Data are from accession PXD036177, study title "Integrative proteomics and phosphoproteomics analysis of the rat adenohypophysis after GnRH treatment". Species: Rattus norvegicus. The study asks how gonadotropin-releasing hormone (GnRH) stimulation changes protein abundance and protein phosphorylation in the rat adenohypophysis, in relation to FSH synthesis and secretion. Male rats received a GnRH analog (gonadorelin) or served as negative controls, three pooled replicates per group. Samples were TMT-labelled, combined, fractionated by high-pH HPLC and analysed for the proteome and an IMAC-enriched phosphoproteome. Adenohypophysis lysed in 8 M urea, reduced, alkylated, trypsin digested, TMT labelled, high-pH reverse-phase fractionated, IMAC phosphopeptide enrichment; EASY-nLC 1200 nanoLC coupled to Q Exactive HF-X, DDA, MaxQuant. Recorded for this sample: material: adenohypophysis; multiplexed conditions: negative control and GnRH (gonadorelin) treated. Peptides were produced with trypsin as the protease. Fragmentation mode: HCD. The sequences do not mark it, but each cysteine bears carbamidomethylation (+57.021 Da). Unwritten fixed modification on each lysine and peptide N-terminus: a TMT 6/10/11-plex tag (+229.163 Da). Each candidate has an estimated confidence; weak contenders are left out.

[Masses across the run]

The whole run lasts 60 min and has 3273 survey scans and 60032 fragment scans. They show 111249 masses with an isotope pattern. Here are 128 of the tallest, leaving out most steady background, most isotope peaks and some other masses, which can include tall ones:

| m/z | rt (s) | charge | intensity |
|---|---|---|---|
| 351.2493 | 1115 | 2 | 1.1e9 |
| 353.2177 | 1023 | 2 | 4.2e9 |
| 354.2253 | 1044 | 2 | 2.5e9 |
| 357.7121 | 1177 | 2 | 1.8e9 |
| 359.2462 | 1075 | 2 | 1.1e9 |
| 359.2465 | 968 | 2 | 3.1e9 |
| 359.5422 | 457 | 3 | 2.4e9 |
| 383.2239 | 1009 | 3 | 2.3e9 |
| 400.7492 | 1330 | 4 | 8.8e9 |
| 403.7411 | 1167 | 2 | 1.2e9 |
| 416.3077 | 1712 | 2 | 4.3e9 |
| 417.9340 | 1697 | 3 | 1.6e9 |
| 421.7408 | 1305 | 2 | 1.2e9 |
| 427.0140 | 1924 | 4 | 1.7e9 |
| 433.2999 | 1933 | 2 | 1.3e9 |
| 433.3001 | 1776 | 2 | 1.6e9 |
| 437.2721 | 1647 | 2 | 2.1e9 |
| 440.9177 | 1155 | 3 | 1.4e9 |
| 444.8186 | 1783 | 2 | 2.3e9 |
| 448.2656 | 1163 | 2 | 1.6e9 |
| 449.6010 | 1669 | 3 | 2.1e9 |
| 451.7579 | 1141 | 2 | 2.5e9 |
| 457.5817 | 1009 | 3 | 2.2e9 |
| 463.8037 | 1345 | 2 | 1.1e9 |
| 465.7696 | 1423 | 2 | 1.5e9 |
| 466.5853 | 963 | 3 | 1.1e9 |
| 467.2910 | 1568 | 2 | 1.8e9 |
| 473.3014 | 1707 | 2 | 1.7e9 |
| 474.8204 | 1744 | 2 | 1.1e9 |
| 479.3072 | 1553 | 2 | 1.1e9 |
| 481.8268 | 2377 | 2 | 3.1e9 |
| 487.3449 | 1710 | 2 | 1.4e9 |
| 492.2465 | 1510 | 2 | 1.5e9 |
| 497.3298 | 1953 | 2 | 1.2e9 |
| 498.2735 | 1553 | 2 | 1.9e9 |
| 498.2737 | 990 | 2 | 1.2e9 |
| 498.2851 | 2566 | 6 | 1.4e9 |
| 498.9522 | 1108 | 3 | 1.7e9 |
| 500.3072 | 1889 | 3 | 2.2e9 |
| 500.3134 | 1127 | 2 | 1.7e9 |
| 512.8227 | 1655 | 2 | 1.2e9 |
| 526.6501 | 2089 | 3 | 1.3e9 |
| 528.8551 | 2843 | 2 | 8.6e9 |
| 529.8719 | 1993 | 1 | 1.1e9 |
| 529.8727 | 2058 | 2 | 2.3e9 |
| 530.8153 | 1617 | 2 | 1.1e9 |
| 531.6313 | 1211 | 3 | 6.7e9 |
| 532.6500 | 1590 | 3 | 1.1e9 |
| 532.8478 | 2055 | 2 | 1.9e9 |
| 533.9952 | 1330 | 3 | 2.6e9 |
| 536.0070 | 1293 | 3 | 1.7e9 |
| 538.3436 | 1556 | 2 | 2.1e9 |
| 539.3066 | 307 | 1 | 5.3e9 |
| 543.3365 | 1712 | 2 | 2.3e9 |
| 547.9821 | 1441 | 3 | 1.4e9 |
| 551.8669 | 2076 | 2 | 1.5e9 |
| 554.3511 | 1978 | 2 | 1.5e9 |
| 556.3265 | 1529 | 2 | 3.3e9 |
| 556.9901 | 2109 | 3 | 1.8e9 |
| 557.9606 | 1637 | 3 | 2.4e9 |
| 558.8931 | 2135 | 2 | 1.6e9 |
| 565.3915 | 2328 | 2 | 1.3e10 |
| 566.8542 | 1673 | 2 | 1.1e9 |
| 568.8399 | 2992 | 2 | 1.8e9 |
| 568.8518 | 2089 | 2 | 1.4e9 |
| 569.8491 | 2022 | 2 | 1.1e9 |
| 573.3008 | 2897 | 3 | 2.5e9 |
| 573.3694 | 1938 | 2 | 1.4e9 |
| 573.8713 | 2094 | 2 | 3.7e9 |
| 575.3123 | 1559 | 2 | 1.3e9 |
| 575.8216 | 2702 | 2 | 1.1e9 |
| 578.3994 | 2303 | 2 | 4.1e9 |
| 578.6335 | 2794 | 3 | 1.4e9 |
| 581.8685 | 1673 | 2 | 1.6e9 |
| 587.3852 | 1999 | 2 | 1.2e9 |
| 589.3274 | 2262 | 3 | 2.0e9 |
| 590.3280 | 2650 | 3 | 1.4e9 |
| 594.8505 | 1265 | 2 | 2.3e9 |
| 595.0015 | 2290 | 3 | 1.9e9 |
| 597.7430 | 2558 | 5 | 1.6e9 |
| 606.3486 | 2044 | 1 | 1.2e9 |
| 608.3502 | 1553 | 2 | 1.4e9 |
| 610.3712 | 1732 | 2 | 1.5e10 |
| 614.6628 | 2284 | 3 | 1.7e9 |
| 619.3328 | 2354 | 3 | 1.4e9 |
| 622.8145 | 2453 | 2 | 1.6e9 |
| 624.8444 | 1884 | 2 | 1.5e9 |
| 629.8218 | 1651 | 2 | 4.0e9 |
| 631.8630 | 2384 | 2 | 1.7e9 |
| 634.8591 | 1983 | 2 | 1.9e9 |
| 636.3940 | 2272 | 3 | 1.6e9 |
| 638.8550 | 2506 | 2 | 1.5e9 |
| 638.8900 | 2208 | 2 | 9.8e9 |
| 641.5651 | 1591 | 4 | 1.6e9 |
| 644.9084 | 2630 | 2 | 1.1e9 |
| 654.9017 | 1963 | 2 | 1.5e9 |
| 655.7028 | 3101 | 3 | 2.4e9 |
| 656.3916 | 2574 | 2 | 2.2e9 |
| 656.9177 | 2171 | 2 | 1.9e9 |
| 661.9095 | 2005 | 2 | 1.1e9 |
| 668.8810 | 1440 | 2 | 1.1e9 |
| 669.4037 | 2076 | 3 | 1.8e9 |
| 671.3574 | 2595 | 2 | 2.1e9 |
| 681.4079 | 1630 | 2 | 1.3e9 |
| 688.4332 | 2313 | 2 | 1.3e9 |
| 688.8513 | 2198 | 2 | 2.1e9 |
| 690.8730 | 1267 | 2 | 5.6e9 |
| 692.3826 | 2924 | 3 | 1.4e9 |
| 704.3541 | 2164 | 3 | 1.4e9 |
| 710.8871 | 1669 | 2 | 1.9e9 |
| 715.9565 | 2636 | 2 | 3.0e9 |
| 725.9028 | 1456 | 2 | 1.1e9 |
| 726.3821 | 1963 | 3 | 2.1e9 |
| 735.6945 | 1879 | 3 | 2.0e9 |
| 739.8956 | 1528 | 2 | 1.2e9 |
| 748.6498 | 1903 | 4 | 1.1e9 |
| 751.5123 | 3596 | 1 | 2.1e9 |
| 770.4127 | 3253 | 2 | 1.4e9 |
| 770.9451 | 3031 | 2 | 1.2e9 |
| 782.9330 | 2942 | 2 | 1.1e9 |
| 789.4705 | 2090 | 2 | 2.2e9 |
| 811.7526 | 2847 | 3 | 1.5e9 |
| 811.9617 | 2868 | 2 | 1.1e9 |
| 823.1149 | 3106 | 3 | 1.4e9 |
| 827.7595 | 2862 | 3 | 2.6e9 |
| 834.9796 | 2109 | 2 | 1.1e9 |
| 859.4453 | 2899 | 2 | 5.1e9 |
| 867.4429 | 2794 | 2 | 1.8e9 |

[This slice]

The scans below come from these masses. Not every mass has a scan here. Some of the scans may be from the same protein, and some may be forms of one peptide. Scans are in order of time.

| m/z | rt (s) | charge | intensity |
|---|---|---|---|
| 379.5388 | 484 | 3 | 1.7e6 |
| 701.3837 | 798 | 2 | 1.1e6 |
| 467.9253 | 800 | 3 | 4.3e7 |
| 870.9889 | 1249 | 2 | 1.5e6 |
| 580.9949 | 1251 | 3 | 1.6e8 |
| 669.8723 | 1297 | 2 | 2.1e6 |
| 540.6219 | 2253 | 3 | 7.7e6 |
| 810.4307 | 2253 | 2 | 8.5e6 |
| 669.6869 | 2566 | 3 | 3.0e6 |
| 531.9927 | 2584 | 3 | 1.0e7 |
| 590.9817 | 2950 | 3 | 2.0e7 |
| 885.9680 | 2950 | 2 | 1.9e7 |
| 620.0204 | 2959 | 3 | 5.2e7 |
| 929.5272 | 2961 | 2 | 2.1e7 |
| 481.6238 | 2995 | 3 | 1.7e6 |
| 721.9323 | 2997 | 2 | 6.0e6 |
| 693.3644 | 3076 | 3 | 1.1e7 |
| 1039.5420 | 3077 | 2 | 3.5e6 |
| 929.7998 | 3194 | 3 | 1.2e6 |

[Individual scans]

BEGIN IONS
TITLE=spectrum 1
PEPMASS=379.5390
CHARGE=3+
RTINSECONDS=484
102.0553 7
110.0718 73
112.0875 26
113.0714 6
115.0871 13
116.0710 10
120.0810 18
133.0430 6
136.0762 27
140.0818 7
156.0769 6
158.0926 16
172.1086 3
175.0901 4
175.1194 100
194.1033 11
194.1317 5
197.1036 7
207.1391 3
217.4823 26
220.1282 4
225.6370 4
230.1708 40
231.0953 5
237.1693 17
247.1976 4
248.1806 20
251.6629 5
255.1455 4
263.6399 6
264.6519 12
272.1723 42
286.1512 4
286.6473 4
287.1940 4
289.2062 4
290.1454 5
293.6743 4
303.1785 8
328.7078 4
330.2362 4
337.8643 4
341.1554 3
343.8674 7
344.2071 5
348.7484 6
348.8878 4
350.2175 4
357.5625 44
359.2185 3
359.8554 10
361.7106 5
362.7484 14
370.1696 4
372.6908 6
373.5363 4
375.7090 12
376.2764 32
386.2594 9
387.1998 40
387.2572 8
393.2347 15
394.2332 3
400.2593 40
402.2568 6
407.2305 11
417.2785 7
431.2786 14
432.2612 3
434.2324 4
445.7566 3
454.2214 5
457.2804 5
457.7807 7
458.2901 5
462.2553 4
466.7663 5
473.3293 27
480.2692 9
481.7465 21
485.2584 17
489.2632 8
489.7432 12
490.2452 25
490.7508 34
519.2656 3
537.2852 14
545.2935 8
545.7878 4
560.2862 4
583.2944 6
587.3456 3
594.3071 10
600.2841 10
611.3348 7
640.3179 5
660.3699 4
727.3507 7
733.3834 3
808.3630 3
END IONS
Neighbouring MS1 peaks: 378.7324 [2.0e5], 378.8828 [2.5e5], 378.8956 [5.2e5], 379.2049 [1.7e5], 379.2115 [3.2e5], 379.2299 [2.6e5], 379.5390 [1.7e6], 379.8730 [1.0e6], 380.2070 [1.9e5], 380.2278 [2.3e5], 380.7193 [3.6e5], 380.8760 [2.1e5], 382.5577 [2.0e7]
Proposed peptides:
#1 YSGGRPDR - 99%
Explained peaks: 175.1194 y1, 230.1708 cleaved tag, 387.1998 y3, 136.0762 imm(Y), 112.0875 imm(R-NH3), 481.7465 b7++, 158.0926 y1-NH3, 393.2347 b1, 537.2852 b3, 375.7090 b5++, 194.1033 y3++, 594.3071 b4, 480.2692 b2, 727.3507 y7-NH3, 263.6399 y4-NH3++, 372.6908 y7++, 583.2944 y5-NH3, 290.1454 y2, 640.3179 y6-NH3, 373.5363 parent-H2O+++, 370.1696 y3-NH3, 462.2553 b2-H2O, 733.3834 b5-NH3

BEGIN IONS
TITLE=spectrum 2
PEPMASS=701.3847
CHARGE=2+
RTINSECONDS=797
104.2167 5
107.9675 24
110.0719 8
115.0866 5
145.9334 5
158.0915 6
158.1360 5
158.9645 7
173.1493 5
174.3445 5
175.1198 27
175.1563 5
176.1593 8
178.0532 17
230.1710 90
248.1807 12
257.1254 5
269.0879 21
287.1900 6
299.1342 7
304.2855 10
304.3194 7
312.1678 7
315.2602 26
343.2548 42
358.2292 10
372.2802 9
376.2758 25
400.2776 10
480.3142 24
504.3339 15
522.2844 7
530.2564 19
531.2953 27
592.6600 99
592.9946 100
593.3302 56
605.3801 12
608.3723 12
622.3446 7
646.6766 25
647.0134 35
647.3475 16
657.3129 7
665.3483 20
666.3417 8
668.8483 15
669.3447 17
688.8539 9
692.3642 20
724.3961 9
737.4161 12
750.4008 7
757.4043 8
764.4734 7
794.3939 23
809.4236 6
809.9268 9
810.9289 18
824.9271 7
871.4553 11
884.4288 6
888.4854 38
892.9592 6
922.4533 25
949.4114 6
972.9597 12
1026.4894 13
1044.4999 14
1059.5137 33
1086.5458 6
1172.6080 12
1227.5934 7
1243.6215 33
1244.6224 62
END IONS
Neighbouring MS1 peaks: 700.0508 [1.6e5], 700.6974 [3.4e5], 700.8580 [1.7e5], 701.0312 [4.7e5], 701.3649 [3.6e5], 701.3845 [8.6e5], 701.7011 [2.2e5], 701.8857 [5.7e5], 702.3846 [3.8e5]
Proposed peptides:
#1 LHQECEK - 99%
Explained peaks: 230.1710 cleaved tag, 343.2548 b1, 1059.5137 y6, 315.2602 a1, 922.4533 y5, 376.2758 y1, 480.3142 b2, 794.3939 y4, 665.3483 y3, 530.2564 y6++, 1026.4894 b6, 737.4161 b4, 608.3723 b3, 110.0719 imm(H)

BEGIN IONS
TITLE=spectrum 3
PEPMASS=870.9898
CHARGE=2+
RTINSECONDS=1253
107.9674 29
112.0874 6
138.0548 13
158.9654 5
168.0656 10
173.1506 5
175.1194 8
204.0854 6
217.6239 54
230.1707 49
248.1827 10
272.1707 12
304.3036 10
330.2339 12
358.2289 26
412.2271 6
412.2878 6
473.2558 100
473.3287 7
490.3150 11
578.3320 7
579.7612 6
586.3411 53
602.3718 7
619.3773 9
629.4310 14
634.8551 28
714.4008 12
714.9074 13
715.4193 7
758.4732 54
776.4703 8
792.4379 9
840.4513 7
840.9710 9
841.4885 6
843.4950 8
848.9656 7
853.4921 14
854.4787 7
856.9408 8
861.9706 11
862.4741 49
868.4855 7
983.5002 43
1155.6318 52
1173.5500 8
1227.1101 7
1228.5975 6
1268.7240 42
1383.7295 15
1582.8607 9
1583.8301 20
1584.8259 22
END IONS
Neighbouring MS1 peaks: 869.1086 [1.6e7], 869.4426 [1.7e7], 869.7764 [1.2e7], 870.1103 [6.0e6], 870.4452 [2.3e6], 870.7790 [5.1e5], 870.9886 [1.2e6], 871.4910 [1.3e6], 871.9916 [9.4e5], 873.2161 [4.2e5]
Proposed peptides:
#1 QDLPNADEKPR - 99%
Explained peaks: 473.2558 b2, 758.4732 y4, 586.3411 b3, 1155.6318 y8, 862.4741 parent-NH3++, 230.1707 cleaved tag, 983.5002 b7, 1268.7240 y9, 634.8551 y9++, 358.2289 b1, 629.4310 y3, 272.1707 y2, 330.2339 a1, 175.1194 y1, 112.0874 imm(R-NH3)

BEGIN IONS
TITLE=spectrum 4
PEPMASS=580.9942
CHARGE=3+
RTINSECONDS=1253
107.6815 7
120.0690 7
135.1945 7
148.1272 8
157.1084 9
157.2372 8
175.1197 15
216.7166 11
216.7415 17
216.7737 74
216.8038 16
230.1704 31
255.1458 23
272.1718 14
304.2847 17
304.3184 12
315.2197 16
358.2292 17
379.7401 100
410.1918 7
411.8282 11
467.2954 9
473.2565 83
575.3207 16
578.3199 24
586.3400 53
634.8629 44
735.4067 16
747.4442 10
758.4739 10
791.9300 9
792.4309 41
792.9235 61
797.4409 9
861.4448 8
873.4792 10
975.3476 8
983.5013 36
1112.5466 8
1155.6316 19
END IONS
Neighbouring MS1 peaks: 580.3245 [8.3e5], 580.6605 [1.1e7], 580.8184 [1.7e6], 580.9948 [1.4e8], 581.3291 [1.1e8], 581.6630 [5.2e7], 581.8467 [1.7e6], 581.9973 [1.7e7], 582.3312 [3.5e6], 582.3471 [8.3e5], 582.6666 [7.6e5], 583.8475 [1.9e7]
Same neutral mass as scan 3, at another charge and at about the same time. The peaks in common include that scan's b2, b3, b7, y1, y2, y4, y8 and y9++.
Proposed peptides:
#1 QDLPNADEKPR - 99%
Explained peaks: 379.7401 y4++, 473.2565 b2, 586.3400 b3, 634.8629 y9++, 983.5013 b7, 230.1704 cleaved tag, 578.3199 y8++, 255.1458 y2-NH3, 1155.6316 y8, 358.2292 b1, 735.4067 b9++, 575.3207 parent-NH3+++, 315.2197 y3++, 175.1197 y1, 272.1718 y2, 758.4739 y4, 797.4409 b5, 157.1084 y1-H2O, 1112.5466 b8

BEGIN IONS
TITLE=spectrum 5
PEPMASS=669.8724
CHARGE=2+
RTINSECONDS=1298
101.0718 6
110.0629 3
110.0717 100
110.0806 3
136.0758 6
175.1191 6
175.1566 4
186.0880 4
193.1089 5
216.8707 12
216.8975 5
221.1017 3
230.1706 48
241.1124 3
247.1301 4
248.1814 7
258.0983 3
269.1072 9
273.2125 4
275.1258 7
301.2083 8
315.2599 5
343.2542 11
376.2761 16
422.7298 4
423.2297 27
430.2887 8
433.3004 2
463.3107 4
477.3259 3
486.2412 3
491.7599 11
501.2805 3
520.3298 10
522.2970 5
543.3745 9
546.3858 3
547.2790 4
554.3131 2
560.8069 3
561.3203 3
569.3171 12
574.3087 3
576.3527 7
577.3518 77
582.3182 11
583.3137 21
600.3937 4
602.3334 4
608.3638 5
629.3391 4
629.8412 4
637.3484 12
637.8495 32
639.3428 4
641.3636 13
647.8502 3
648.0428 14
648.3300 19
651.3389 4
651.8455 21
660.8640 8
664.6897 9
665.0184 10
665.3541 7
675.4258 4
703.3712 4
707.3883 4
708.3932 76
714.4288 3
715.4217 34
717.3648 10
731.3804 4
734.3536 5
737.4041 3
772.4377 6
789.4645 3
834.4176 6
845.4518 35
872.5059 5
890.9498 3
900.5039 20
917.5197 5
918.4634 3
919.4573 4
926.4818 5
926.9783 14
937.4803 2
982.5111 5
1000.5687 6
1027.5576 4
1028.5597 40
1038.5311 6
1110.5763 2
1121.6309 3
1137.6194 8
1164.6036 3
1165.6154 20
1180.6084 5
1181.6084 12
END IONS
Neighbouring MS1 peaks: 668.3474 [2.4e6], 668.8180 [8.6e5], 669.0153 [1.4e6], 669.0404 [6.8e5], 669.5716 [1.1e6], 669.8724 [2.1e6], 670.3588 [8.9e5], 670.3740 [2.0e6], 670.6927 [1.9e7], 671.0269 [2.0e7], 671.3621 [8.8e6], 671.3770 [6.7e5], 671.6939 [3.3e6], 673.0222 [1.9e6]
Proposed peptides:
#1 ATAEEMTK - 90%
Explained peaks: 230.1706 cleaved tag, 376.2761 y1, 301.2083 b1, 660.8640 parent-H2O++, 1038.5311 y7, 608.3638 y3, 731.3804 b5, 273.2125 a1, 602.3334 b4, 919.4573 y6-H2O, 477.3259 y2, 737.4041 y4, 937.4803 y6
Looks chimeric with: LSIGDGQQHHMGGSK (3+), giving 430.2887 b2, 463.3107 y2, 520.3298 y3, 577.3518 y4, 600.3937 b4, 708.3932 y5, 715.4217 b5, 772.4377 b6, 845.4518 y6, 900.5039 b7, 982.5111 y7, 1028.5597 b8, 1165.6154 b9

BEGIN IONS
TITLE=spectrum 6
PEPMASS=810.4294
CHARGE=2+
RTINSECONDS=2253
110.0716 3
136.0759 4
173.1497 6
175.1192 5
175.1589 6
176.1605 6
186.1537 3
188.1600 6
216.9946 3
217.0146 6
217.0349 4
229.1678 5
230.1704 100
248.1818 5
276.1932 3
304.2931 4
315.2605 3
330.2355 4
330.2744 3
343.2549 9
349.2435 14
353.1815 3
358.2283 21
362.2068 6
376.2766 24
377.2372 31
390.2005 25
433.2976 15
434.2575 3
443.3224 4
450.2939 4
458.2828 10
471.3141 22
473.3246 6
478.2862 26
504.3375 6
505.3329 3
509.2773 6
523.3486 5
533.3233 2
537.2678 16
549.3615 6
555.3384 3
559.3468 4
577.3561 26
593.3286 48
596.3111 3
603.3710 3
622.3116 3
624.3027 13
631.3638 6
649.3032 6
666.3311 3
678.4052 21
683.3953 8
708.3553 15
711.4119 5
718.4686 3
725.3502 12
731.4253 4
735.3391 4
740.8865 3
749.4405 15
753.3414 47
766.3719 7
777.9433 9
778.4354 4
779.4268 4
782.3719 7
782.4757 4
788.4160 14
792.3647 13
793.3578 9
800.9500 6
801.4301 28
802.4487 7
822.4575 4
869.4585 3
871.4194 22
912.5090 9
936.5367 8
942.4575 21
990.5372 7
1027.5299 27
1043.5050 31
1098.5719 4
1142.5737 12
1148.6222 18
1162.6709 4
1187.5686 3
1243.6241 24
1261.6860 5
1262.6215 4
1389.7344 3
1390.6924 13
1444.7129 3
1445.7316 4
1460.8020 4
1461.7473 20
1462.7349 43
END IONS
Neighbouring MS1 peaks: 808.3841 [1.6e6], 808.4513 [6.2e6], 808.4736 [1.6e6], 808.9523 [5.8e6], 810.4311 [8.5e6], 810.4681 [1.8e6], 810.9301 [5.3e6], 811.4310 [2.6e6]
Proposed peptides:
#1 FTVTAYDCGK - 99%
Explained peaks: 230.1704 cleaved tag, 593.3286 y3, 377.2372 b1, 1043.5050 y7, 801.4301 parent-H2O++, 1027.5299 b7, 478.2862 b2, 577.3561 b3, 376.2766 y1, 1243.6241 y9, 871.4194 y5, 678.4052 b4, 942.4575 y6, 708.3553 y4, 433.2976 y2, 749.4405 b5, 349.2435 a1, 1142.5737 y8, 912.5090 b6, 549.3615 a3, 136.0759 imm(Y), 559.3468 b3-H2O, 731.4253 b5-H2O, 450.2939 a2, 1187.5686 b8, 622.3116 y9++

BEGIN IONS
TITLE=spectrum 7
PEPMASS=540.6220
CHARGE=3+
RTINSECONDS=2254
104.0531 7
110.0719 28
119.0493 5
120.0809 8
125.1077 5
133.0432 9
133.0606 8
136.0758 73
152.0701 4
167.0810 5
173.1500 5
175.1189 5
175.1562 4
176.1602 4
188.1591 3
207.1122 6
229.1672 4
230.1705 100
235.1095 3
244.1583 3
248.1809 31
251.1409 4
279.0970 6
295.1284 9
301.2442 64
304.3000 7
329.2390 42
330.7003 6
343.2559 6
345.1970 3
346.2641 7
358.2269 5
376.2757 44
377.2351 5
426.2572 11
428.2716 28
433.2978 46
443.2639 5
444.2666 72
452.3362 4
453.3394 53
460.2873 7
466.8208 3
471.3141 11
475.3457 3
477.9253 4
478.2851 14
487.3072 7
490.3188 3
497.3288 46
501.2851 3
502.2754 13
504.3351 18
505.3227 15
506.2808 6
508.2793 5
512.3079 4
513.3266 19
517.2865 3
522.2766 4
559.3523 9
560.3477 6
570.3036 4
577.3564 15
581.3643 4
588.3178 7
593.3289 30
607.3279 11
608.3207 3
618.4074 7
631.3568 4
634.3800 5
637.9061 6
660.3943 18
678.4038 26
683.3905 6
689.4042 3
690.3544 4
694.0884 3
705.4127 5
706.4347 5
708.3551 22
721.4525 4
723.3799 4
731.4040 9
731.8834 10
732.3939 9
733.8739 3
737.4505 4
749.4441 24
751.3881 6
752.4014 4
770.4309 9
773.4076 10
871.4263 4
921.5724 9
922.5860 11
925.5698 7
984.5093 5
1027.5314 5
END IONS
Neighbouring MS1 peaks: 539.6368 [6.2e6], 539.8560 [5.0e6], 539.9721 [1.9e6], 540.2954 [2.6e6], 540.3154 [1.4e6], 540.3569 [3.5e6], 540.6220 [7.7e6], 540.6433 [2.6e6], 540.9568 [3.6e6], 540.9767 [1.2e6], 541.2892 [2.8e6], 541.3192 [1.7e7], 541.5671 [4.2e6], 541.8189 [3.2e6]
Same neutral mass as scan 6, at another charge and at about the same time. The peaks in common include scan 6's b4, b5, b7, y1, y2, y3, y4 and y5.
Proposed peptides:
#1 FTVTAYDCGK - 99%
Explained peaks: 230.1705 cleaved tag, 136.0758 imm(Y), 433.2978 y2, 376.2757 y1, 593.3289 y3, 678.4038 b4, 749.4441 b5, 708.3551 y4, 660.3943 b4-H2O, 577.3564 b3, 478.2851 b2, 133.0432 imm(C(cam)), 120.0809 imm(F), 377.2351 b1, 1027.5314 b7, 871.4263 y5

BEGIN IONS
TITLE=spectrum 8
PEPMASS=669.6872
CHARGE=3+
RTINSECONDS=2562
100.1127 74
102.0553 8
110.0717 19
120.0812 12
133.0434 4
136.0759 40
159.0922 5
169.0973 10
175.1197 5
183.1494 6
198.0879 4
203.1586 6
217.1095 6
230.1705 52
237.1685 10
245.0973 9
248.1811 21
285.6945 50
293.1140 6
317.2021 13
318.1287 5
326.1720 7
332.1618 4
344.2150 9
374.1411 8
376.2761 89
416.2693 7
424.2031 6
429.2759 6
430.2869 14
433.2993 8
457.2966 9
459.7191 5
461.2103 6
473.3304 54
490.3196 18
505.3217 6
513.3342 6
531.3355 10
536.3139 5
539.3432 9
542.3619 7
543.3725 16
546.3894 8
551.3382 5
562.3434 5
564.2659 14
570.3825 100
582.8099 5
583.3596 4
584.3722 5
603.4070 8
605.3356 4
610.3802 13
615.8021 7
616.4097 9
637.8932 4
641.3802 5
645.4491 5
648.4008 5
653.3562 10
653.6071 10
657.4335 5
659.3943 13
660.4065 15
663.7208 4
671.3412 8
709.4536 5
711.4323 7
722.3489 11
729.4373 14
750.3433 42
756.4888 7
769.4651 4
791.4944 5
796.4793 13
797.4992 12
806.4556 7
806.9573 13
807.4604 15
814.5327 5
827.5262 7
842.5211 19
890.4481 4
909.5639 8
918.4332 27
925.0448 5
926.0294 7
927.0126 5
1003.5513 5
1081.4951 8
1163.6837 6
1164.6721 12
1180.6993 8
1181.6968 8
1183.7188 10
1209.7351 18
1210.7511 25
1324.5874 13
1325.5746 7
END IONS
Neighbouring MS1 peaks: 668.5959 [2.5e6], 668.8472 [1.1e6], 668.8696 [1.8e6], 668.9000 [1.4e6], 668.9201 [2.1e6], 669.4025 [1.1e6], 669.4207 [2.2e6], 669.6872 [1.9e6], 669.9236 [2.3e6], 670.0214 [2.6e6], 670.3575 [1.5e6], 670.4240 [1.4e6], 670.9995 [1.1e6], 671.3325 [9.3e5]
Proposed peptides:
#1 SCSWPAYEGGLPPK - 99%
Explained peaks: 570.3825 y3, 376.2761 y1, 473.3304 y2, 230.1705 cleaved tag, 285.6945 y3++, 750.3433 b4, 136.0759 imm(Y), 918.4332 b6, 564.2659 b3, 1324.5874 b10, 317.2021 b1, 797.4992 y6, 722.3489 a4, 237.1685 y2++, 102.0553 imm(E), 1081.4951 b7, 159.0922 imm(W), 332.1618 PAY internal, 133.0434 imm(C(cam))

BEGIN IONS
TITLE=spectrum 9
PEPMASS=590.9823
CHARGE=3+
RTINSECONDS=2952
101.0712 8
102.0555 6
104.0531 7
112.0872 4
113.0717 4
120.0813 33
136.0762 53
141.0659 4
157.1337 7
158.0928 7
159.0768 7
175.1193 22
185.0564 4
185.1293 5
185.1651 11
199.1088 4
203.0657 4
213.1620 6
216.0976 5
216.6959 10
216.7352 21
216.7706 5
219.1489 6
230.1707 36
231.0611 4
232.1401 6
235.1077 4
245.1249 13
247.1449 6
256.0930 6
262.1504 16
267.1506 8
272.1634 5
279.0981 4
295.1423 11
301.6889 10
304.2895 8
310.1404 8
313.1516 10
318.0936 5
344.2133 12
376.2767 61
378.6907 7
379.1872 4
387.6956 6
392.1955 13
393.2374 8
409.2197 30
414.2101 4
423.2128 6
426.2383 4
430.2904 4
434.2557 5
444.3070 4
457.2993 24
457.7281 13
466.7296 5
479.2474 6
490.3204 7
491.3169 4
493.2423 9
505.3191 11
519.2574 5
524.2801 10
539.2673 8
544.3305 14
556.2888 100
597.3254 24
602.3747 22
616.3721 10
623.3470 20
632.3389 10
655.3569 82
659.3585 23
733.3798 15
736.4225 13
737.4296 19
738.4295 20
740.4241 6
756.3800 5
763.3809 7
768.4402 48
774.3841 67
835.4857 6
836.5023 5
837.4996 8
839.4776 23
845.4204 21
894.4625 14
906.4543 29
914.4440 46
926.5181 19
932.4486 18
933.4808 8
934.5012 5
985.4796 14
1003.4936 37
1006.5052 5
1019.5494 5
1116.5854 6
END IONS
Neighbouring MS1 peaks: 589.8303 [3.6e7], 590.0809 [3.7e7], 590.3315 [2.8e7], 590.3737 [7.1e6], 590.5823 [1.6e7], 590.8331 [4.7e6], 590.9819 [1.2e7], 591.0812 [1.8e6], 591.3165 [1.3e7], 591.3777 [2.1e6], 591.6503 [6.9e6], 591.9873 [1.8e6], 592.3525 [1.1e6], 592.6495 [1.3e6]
Proposed peptides:
#1 NLSDDASALVFFSR - 99%
Explained peaks: 556.2888 y4, 655.3569 y5, 774.3841 b5, 768.4402 y6, 914.4440 b7-H2O, 1003.4936 b8, 230.1707 cleaved tag, 120.0813 imm(F), 409.2197 y3, 457.2993 b2, 659.3585 b4, 839.4776 y7, 175.1193 y1, 845.4204 b6, 926.5181 y8, 932.4486 b7, 262.1504 y2, 544.3305 b3, 985.4796 b8-H2O, 392.1955 y3-NH3, 245.1249 y2-NH3, 344.2133 b1, 185.1651 LV-CO internal, 295.1423 FF internal, 267.1506 FF-CO internal, 539.2673 y4-NH3, 157.1337 AL-CO internal, 159.0768 AS internal, 158.0928 y1-NH3, 247.1449 VF internal, 213.1620 LV internal, 219.1489 VF-CO internal, 756.3800 b5-H2O, 272.1634 SAL internal, 185.1293 AL internal, 318.0936 SDD internal, 203.0657 SD internal, 231.0611 DD internal, 112.0872 imm(R-NH3), 185.0564 SD-H2O internal, 141.0659 AS-H2O internal, 235.1077 FS internal

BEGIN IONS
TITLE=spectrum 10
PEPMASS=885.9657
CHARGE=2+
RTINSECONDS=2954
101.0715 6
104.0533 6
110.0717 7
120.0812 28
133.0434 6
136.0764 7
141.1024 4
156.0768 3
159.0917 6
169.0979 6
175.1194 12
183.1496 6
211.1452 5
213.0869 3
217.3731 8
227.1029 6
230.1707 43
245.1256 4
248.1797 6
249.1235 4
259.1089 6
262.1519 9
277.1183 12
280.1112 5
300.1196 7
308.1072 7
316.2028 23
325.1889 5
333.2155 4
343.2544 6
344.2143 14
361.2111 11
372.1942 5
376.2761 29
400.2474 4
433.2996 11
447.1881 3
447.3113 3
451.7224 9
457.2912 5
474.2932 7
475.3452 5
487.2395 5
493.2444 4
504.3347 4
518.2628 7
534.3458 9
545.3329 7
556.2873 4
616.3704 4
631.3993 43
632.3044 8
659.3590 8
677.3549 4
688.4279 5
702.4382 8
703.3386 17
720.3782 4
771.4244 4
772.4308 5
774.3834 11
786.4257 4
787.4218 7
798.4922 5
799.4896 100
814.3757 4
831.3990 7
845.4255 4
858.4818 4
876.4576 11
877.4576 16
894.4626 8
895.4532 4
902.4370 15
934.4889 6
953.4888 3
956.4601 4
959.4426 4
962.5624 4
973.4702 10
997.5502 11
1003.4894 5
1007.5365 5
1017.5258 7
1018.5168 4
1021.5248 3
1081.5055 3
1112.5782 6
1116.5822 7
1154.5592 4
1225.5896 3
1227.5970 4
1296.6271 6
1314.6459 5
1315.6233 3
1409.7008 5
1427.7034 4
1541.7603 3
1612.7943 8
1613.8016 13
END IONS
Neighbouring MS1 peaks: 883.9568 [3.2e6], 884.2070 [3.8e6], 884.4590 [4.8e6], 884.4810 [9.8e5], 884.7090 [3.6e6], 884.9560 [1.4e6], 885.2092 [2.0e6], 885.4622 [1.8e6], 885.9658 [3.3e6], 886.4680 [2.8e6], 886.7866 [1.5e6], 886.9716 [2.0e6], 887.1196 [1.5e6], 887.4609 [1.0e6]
Same neutral mass as scan 9, in a different charge state and at about the same time. Recurring here: that scan's b2, b4, b5, b6, b8, y1, y2 and y4.
Proposed peptides:
#1 NLSDDASALVFFSR - 99%
Explained peaks: 230.1707 cleaved tag, 120.0812 imm(F), 877.4576 parent-NH3++, 344.2143 b1, 175.1194 y1, 774.3834 b5, 997.5502 y9, 262.1519 y2, 659.3590 b4, 1116.5822 b9, 1112.5782 y10, 1296.6271 y12-H2O, 1003.4894 b8, 457.2912 b2, 1314.6459 y12, 1409.7008 y13-H2O, 245.1256 y2-NH3, 1227.5970 y11, 845.4255 b6, 1427.7034 y13, 556.2873 y4

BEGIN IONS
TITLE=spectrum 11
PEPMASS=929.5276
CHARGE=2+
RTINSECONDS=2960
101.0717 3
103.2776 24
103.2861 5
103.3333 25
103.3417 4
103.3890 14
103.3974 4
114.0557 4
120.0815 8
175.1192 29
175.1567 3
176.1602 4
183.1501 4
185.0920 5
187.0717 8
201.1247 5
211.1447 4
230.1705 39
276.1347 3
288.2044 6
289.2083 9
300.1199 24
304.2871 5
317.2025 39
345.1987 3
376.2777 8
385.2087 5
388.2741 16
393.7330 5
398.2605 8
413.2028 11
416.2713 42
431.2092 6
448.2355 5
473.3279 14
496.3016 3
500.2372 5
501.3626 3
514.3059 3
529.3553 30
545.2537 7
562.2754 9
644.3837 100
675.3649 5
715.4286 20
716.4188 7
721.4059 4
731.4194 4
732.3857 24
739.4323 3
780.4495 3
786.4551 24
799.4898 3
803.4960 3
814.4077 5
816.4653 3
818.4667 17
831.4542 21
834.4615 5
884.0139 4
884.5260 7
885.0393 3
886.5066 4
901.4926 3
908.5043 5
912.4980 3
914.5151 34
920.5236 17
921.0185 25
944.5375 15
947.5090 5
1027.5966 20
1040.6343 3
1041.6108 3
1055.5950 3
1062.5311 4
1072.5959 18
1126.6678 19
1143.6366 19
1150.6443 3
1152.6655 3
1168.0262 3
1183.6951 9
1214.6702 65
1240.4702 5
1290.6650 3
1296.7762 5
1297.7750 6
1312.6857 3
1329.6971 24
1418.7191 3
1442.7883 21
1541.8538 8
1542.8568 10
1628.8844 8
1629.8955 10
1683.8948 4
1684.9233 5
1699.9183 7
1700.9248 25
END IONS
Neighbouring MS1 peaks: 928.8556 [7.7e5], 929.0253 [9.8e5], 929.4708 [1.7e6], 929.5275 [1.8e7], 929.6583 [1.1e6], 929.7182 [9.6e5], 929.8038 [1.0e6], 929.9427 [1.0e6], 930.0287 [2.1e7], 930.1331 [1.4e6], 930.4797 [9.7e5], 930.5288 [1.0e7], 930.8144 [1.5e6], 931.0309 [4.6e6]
Proposed peptides:
#1 SVLDAAQIVGLNCLR - 99%
Explained peaks: 644.3837 b4, 1214.6702 y11, 416.2713 b2, 230.1705 cleaved tag, 317.2025 b1, 914.5151 b7, 529.3553 b3, 175.1192 y1, 921.0185 parent-NH3++, 786.4551 b6, 732.3857 y6, 1329.6971 y12, 831.4542 y7, 1442.7883 y13, 715.4286 b5, 1027.5966 b8, 1143.6366 y10, 1126.6678 b9, 1072.5959 y9, 920.5236 parent-H2O++, 388.2741 a2, 944.5375 y8, 1542.8568 y14 M+1, 562.2754 y4, 1183.6951 b10, 289.2083 a1, 398.2605 b2-H2O, 1541.8538 y14, 187.0717 DA internal, 545.2537 y4-NH3, 288.2044 y2, 1297.7750 b11 M+1, 431.2092 y3-NH3, 675.3649 y5, 448.2355 y3, 1296.7762 b11, 101.0717 imm(Q), 1312.6857 y12-NH3, 501.3626 a3

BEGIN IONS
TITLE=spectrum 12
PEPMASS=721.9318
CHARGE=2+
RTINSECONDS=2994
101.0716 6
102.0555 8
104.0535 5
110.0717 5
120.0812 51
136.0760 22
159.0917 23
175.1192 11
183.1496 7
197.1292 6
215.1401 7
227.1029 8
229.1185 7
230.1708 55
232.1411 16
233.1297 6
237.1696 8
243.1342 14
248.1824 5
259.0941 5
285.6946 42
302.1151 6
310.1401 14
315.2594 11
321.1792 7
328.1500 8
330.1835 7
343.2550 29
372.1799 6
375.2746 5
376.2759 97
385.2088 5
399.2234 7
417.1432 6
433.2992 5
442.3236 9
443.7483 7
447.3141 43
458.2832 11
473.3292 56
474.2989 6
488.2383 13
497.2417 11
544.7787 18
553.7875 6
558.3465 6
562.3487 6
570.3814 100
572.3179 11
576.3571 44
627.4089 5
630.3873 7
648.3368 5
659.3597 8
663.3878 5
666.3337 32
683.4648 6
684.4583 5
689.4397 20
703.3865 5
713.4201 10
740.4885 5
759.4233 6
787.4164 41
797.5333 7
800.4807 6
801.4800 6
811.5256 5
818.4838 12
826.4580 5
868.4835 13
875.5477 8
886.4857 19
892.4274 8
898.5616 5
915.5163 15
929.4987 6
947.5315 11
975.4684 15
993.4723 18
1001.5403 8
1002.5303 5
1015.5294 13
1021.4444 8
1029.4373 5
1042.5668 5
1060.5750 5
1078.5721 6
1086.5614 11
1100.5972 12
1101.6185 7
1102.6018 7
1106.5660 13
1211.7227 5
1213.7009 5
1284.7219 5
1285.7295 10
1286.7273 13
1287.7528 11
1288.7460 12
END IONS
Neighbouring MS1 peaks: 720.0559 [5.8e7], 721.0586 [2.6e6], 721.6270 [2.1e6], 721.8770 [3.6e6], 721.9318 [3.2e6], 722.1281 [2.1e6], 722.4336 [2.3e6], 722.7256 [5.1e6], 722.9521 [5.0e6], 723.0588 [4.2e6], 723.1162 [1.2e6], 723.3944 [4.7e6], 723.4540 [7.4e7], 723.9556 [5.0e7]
Proposed peptides:
#1 LVNALASLAEGR - 90%
Explained peaks: 230.1708 cleaved tag, 343.2550 b1, 232.1411 y2, 315.2594 a1, 175.1192 y1, 713.4201 parent-NH3++, 442.3236 b2, 1001.5403 y10, 102.0555 imm(E), 740.4885 b5, 811.5256 b6, 627.4089 b4, 1211.7227 b10, 898.5616 b7

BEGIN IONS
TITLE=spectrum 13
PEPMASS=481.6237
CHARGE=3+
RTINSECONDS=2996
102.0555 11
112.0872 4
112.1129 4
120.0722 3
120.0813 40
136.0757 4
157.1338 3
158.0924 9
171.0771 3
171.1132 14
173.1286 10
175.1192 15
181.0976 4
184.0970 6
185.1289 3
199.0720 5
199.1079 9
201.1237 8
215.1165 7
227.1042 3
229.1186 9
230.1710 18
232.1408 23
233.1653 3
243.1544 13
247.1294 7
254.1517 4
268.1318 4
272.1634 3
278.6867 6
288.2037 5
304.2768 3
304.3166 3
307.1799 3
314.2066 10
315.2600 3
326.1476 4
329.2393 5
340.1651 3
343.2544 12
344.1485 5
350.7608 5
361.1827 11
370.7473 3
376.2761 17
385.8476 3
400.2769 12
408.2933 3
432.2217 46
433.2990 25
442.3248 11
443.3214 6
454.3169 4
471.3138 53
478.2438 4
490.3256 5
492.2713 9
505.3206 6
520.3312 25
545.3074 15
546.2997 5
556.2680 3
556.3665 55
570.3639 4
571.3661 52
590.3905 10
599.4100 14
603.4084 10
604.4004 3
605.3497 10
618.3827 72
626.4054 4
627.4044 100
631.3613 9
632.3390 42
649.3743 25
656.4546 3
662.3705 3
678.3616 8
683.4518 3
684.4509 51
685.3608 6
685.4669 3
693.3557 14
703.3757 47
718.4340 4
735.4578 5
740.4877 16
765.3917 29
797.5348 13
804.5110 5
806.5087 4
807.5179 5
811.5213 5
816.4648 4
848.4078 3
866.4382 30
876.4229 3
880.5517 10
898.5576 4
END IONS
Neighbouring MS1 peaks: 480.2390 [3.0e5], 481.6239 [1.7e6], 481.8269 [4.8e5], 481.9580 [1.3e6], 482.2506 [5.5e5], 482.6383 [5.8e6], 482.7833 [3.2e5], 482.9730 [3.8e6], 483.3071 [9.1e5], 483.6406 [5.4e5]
The same neutral mass as scan 12, at another charge and at about the same time. Shared peaks include that scan's b1, b2, b4, b5, b6, b7, y1 and y2.
Proposed peptides:
#1 LVNALASLAEGR - 99%
Explained peaks: 627.4044 b4, 556.3665 b3, 703.3757 y7, 432.2217 y4, 632.3390 y6, 232.1408 y2, 230.1710 cleaved tag, 740.4877 b5, 175.1192 y1, 545.3074 y5, 599.4100 a4, 343.2544 b1, 361.1827 y3, 442.3248 b2, 102.0555 imm(E), 880.5517 b7-H2O, 492.2713 y10-H2O++, 158.0924 y1-NH3, 215.1165 y2-NH3, 685.3608 y7-H2O, 811.5213 b6, 898.5576 b7, 816.4648 y8, 181.0976 y3++, 254.1517 LAS-H2O internal, 112.0872 imm(R-NH3), 315.2600 a1, 272.1634 LAS internal

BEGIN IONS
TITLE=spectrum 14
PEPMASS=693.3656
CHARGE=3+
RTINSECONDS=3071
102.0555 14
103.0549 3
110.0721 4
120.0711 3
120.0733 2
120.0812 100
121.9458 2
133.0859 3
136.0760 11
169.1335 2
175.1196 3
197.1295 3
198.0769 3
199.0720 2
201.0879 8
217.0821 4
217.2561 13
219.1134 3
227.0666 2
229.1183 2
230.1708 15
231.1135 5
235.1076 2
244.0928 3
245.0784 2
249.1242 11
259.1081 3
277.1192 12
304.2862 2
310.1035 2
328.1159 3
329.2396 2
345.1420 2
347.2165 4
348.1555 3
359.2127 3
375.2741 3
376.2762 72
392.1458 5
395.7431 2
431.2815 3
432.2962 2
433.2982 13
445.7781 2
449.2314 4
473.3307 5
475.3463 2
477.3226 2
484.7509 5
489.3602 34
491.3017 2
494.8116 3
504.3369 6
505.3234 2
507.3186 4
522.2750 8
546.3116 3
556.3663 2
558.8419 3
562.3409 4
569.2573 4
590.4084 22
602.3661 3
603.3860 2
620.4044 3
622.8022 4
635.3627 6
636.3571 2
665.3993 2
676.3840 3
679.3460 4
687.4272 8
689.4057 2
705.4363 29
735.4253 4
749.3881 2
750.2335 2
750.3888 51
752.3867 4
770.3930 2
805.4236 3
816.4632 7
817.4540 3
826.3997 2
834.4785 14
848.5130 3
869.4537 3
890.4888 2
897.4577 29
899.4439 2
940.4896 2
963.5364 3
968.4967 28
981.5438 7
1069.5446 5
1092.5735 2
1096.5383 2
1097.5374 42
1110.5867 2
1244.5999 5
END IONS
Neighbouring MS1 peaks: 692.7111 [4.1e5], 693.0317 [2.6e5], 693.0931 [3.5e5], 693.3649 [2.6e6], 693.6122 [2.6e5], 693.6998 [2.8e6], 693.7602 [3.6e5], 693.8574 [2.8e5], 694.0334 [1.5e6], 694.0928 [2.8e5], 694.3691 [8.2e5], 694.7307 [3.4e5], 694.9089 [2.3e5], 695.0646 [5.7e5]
Proposed peptides:
#1 EYLDFAEFEDTLK - 99%
Explained peaks: 120.0812 imm(F), 376.2762 y1, 750.3888 b4, 1097.5374 b7, 489.3602 y2, 897.4577 b5, 705.4363 y4, 968.4967 b6, 590.4084 y3, 230.1708 cleaved tag, 102.0555 imm(E), 834.4785 y5, 277.1192 EF internal, 136.0760 imm(Y), 249.1242 EF-CO internal, 201.0879 AE internal, 687.4272 y4-H2O, 522.2750 b2, 981.5438 y6, 816.4632 y5-H2O, 635.3627 b3, 392.1458 FED internal, 1244.5999 b8, 1069.5446 a7, 217.0821 DT internal, 359.2127 b1, 259.1081 EF-H2O internal, 963.5364 y6-H2O, 817.4540 y5-NH3, 348.1555 FAE internal, 219.1134 FA internal, 199.0720 DT-H2O internal, 1092.5735 y7-H2O, 1110.5867 y7, 227.0666 ED-H2O internal, 229.1183 LD internal, 770.3930 y11-NH3++, 245.0784 ED internal

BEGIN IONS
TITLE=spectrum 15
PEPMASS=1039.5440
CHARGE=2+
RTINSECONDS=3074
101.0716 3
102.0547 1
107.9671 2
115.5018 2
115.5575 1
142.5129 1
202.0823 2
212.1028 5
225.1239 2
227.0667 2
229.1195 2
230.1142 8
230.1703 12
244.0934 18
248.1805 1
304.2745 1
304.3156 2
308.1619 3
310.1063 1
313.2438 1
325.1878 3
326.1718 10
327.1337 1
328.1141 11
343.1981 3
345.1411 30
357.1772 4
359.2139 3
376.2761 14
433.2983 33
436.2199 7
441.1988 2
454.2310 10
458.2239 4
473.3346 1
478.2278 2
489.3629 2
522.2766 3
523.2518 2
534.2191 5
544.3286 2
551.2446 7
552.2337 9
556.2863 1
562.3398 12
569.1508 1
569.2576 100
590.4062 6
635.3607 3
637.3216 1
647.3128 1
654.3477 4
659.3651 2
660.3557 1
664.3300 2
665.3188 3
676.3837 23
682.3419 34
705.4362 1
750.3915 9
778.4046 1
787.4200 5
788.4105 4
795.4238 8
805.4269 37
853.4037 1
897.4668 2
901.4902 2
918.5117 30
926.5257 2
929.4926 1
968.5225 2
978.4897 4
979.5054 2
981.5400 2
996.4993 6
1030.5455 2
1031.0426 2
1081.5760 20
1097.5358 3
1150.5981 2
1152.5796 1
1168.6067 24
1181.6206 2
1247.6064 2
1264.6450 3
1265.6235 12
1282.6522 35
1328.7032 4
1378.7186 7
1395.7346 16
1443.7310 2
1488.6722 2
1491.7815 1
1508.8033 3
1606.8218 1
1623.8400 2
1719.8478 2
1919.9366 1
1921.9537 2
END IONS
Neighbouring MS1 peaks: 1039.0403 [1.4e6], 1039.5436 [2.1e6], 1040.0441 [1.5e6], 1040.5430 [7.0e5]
The same neutral mass as scan 14, in a different charge state and at about the same time. Shared peaks include that scan's b4, b5, b7, y1, y2, y3, y4 and y6.
Proposed peptides:
#1 EYLDFAEFEDTLK - 90%
Explained peaks: 376.2761 y1, 230.1703 cleaved tag, 750.3915 b4, 590.4062 y3, 1328.7032 y9, 635.3607 b3, 359.2139 b1, 522.2766 b2, 1097.5358 b7, 1488.6722 b10, 1443.7310 y10, 1031.0426 parent-NH3++, 897.4668 b5, 1181.6206 y8, 981.5400 y6, 489.3629 y2, 1719.8478 y12, 1030.5455 parent-H2O++, 102.0547 imm(E), 705.4362 y4

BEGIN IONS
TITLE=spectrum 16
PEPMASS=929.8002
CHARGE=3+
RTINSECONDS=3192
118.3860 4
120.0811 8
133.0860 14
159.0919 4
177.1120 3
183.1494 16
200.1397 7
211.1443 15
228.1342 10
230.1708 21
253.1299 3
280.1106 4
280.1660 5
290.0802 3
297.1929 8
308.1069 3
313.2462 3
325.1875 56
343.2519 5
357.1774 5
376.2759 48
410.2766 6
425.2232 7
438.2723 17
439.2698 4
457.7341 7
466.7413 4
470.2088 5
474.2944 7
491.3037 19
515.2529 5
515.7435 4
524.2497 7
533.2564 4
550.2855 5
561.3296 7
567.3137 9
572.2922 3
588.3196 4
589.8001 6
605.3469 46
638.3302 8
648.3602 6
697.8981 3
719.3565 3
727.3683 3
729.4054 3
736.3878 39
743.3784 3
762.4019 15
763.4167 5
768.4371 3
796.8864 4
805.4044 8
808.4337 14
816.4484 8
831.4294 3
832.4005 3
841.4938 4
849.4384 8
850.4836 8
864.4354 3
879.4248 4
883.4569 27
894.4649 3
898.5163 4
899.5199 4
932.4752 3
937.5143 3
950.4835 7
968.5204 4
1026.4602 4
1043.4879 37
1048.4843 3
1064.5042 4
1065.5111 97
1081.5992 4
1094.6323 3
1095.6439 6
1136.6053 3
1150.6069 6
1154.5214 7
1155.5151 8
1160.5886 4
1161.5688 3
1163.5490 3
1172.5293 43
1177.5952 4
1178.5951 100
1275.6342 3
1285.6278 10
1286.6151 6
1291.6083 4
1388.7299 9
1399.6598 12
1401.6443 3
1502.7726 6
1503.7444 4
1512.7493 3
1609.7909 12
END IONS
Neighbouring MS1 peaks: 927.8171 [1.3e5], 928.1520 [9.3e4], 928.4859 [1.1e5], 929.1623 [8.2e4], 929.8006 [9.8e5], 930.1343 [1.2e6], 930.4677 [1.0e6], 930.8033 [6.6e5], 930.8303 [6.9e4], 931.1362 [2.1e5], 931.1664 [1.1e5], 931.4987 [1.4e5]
Proposed peptides:
#1 LMSSNSTDLPLNIECFMNDK - 99%
Explained peaks: 1178.5951 b9, 1065.5111 b8, 325.1875 PLN internal, 376.2759 y1, 605.3469 y3, 1172.5293 y7, 736.3878 y4, 1043.4879 y6, 883.4569 y5, 230.1708 cleaved tag, 491.3037 y2, 438.2723 LPLN internal, 183.1494 LP-CO internal, 762.4019 b5, 211.1443 LP internal, 1399.6598 y9, 1609.7909 y11, 1285.6278 y8, 228.1342 LN internal, 567.3137 PLNIE internal, 1388.7299 b11, 849.4384 b6, 1155.5151 y7-NH3, 120.0811 imm(F), 805.4044 y11++, 474.2944 b2, 561.3296 b3, 200.1397 LN-CO internal, 950.4835 b7, 1154.5214 y7-H2O, 648.3602 b4, 1502.7726 b12, 1150.6069 a9, 343.2519 b1, 357.1774 NIE internal, 1160.5886 b9-H2O, 796.8864 y11-NH3++, 1026.4602 y6-NH3, 588.3196 y3-NH3, 280.1106 CF-CO internal, 932.4752 b7-H2O, 290.0802 EC internal, 832.4005 b6-NH3, 308.1069 CF internal, 1161.5688 b9-NH3, 1275.6342 b10, 1048.4843 b8-NH3, 1512.7493 y10, 719.3565 y4-NH3, 831.4294 b6-H2O

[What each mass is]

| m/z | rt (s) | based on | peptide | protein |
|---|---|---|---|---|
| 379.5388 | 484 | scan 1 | YSGGRPDR | Armc9 |
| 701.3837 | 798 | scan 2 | LHQECEK | Hsph1 |
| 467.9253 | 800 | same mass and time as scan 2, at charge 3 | LHQECEK | Hsph1 |
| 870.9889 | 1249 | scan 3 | QDLPNADEKPR | Hsph1 |
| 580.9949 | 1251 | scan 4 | QDLPNADEKPR | Hsph1 |
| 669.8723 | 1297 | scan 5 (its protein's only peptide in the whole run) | ATAEEMTK | Hdac2 (rests on one peptide) |
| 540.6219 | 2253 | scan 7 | FTVTAYDCGK | Clstn3 |
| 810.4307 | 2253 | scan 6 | FTVTAYDCGK | Clstn3 |
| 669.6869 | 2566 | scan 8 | SCSWPAYEGGLPPK | Naga |
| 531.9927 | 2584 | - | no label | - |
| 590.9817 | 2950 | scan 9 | NLSDDASALVFFSR | Naga |
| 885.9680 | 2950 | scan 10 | NLSDDASALVFFSR | Naga |
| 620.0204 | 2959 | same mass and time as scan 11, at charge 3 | SVLDAAQIVGLNCLR | Hsph1 |
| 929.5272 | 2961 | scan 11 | SVLDAAQIVGLNCLR | Hsph1 |
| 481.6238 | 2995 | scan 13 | LVNALASLAEGR | Armc9 |
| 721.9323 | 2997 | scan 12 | LVNALASLAEGR | Armc9 |
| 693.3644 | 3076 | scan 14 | EYLDFAEFEDTLK | Armc9 |
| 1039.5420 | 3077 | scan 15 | EYLDFAEFEDTLK | Armc9 |
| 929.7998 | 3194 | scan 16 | LMSSNSTDLPLNIECFMNDK | Hsph1 |

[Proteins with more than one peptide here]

- Scans 1, 12, 13, 14 and 15: 3 peptides of LisH domain-containing protein ARMC9 (Armc9, A1A5P5). These scans cover residues 17-29, 112-119 and 395-406 of its 730 residues.
- Scans 2, 3, 4, 11 and 16: 4 peptides of Heat shock protein 105 kDa (Hsph1, Q66HA8). These scans cover residues 155-169, 186-196, 266-272 and 276-295 of its 858 residues.
- Scans 8, 9 and 10: 2 peptides of Alpha-N-acetylgalactosaminidase (Naga, Q66H12). These scans cover residues 186-199 and 330-343 of its 415 residues.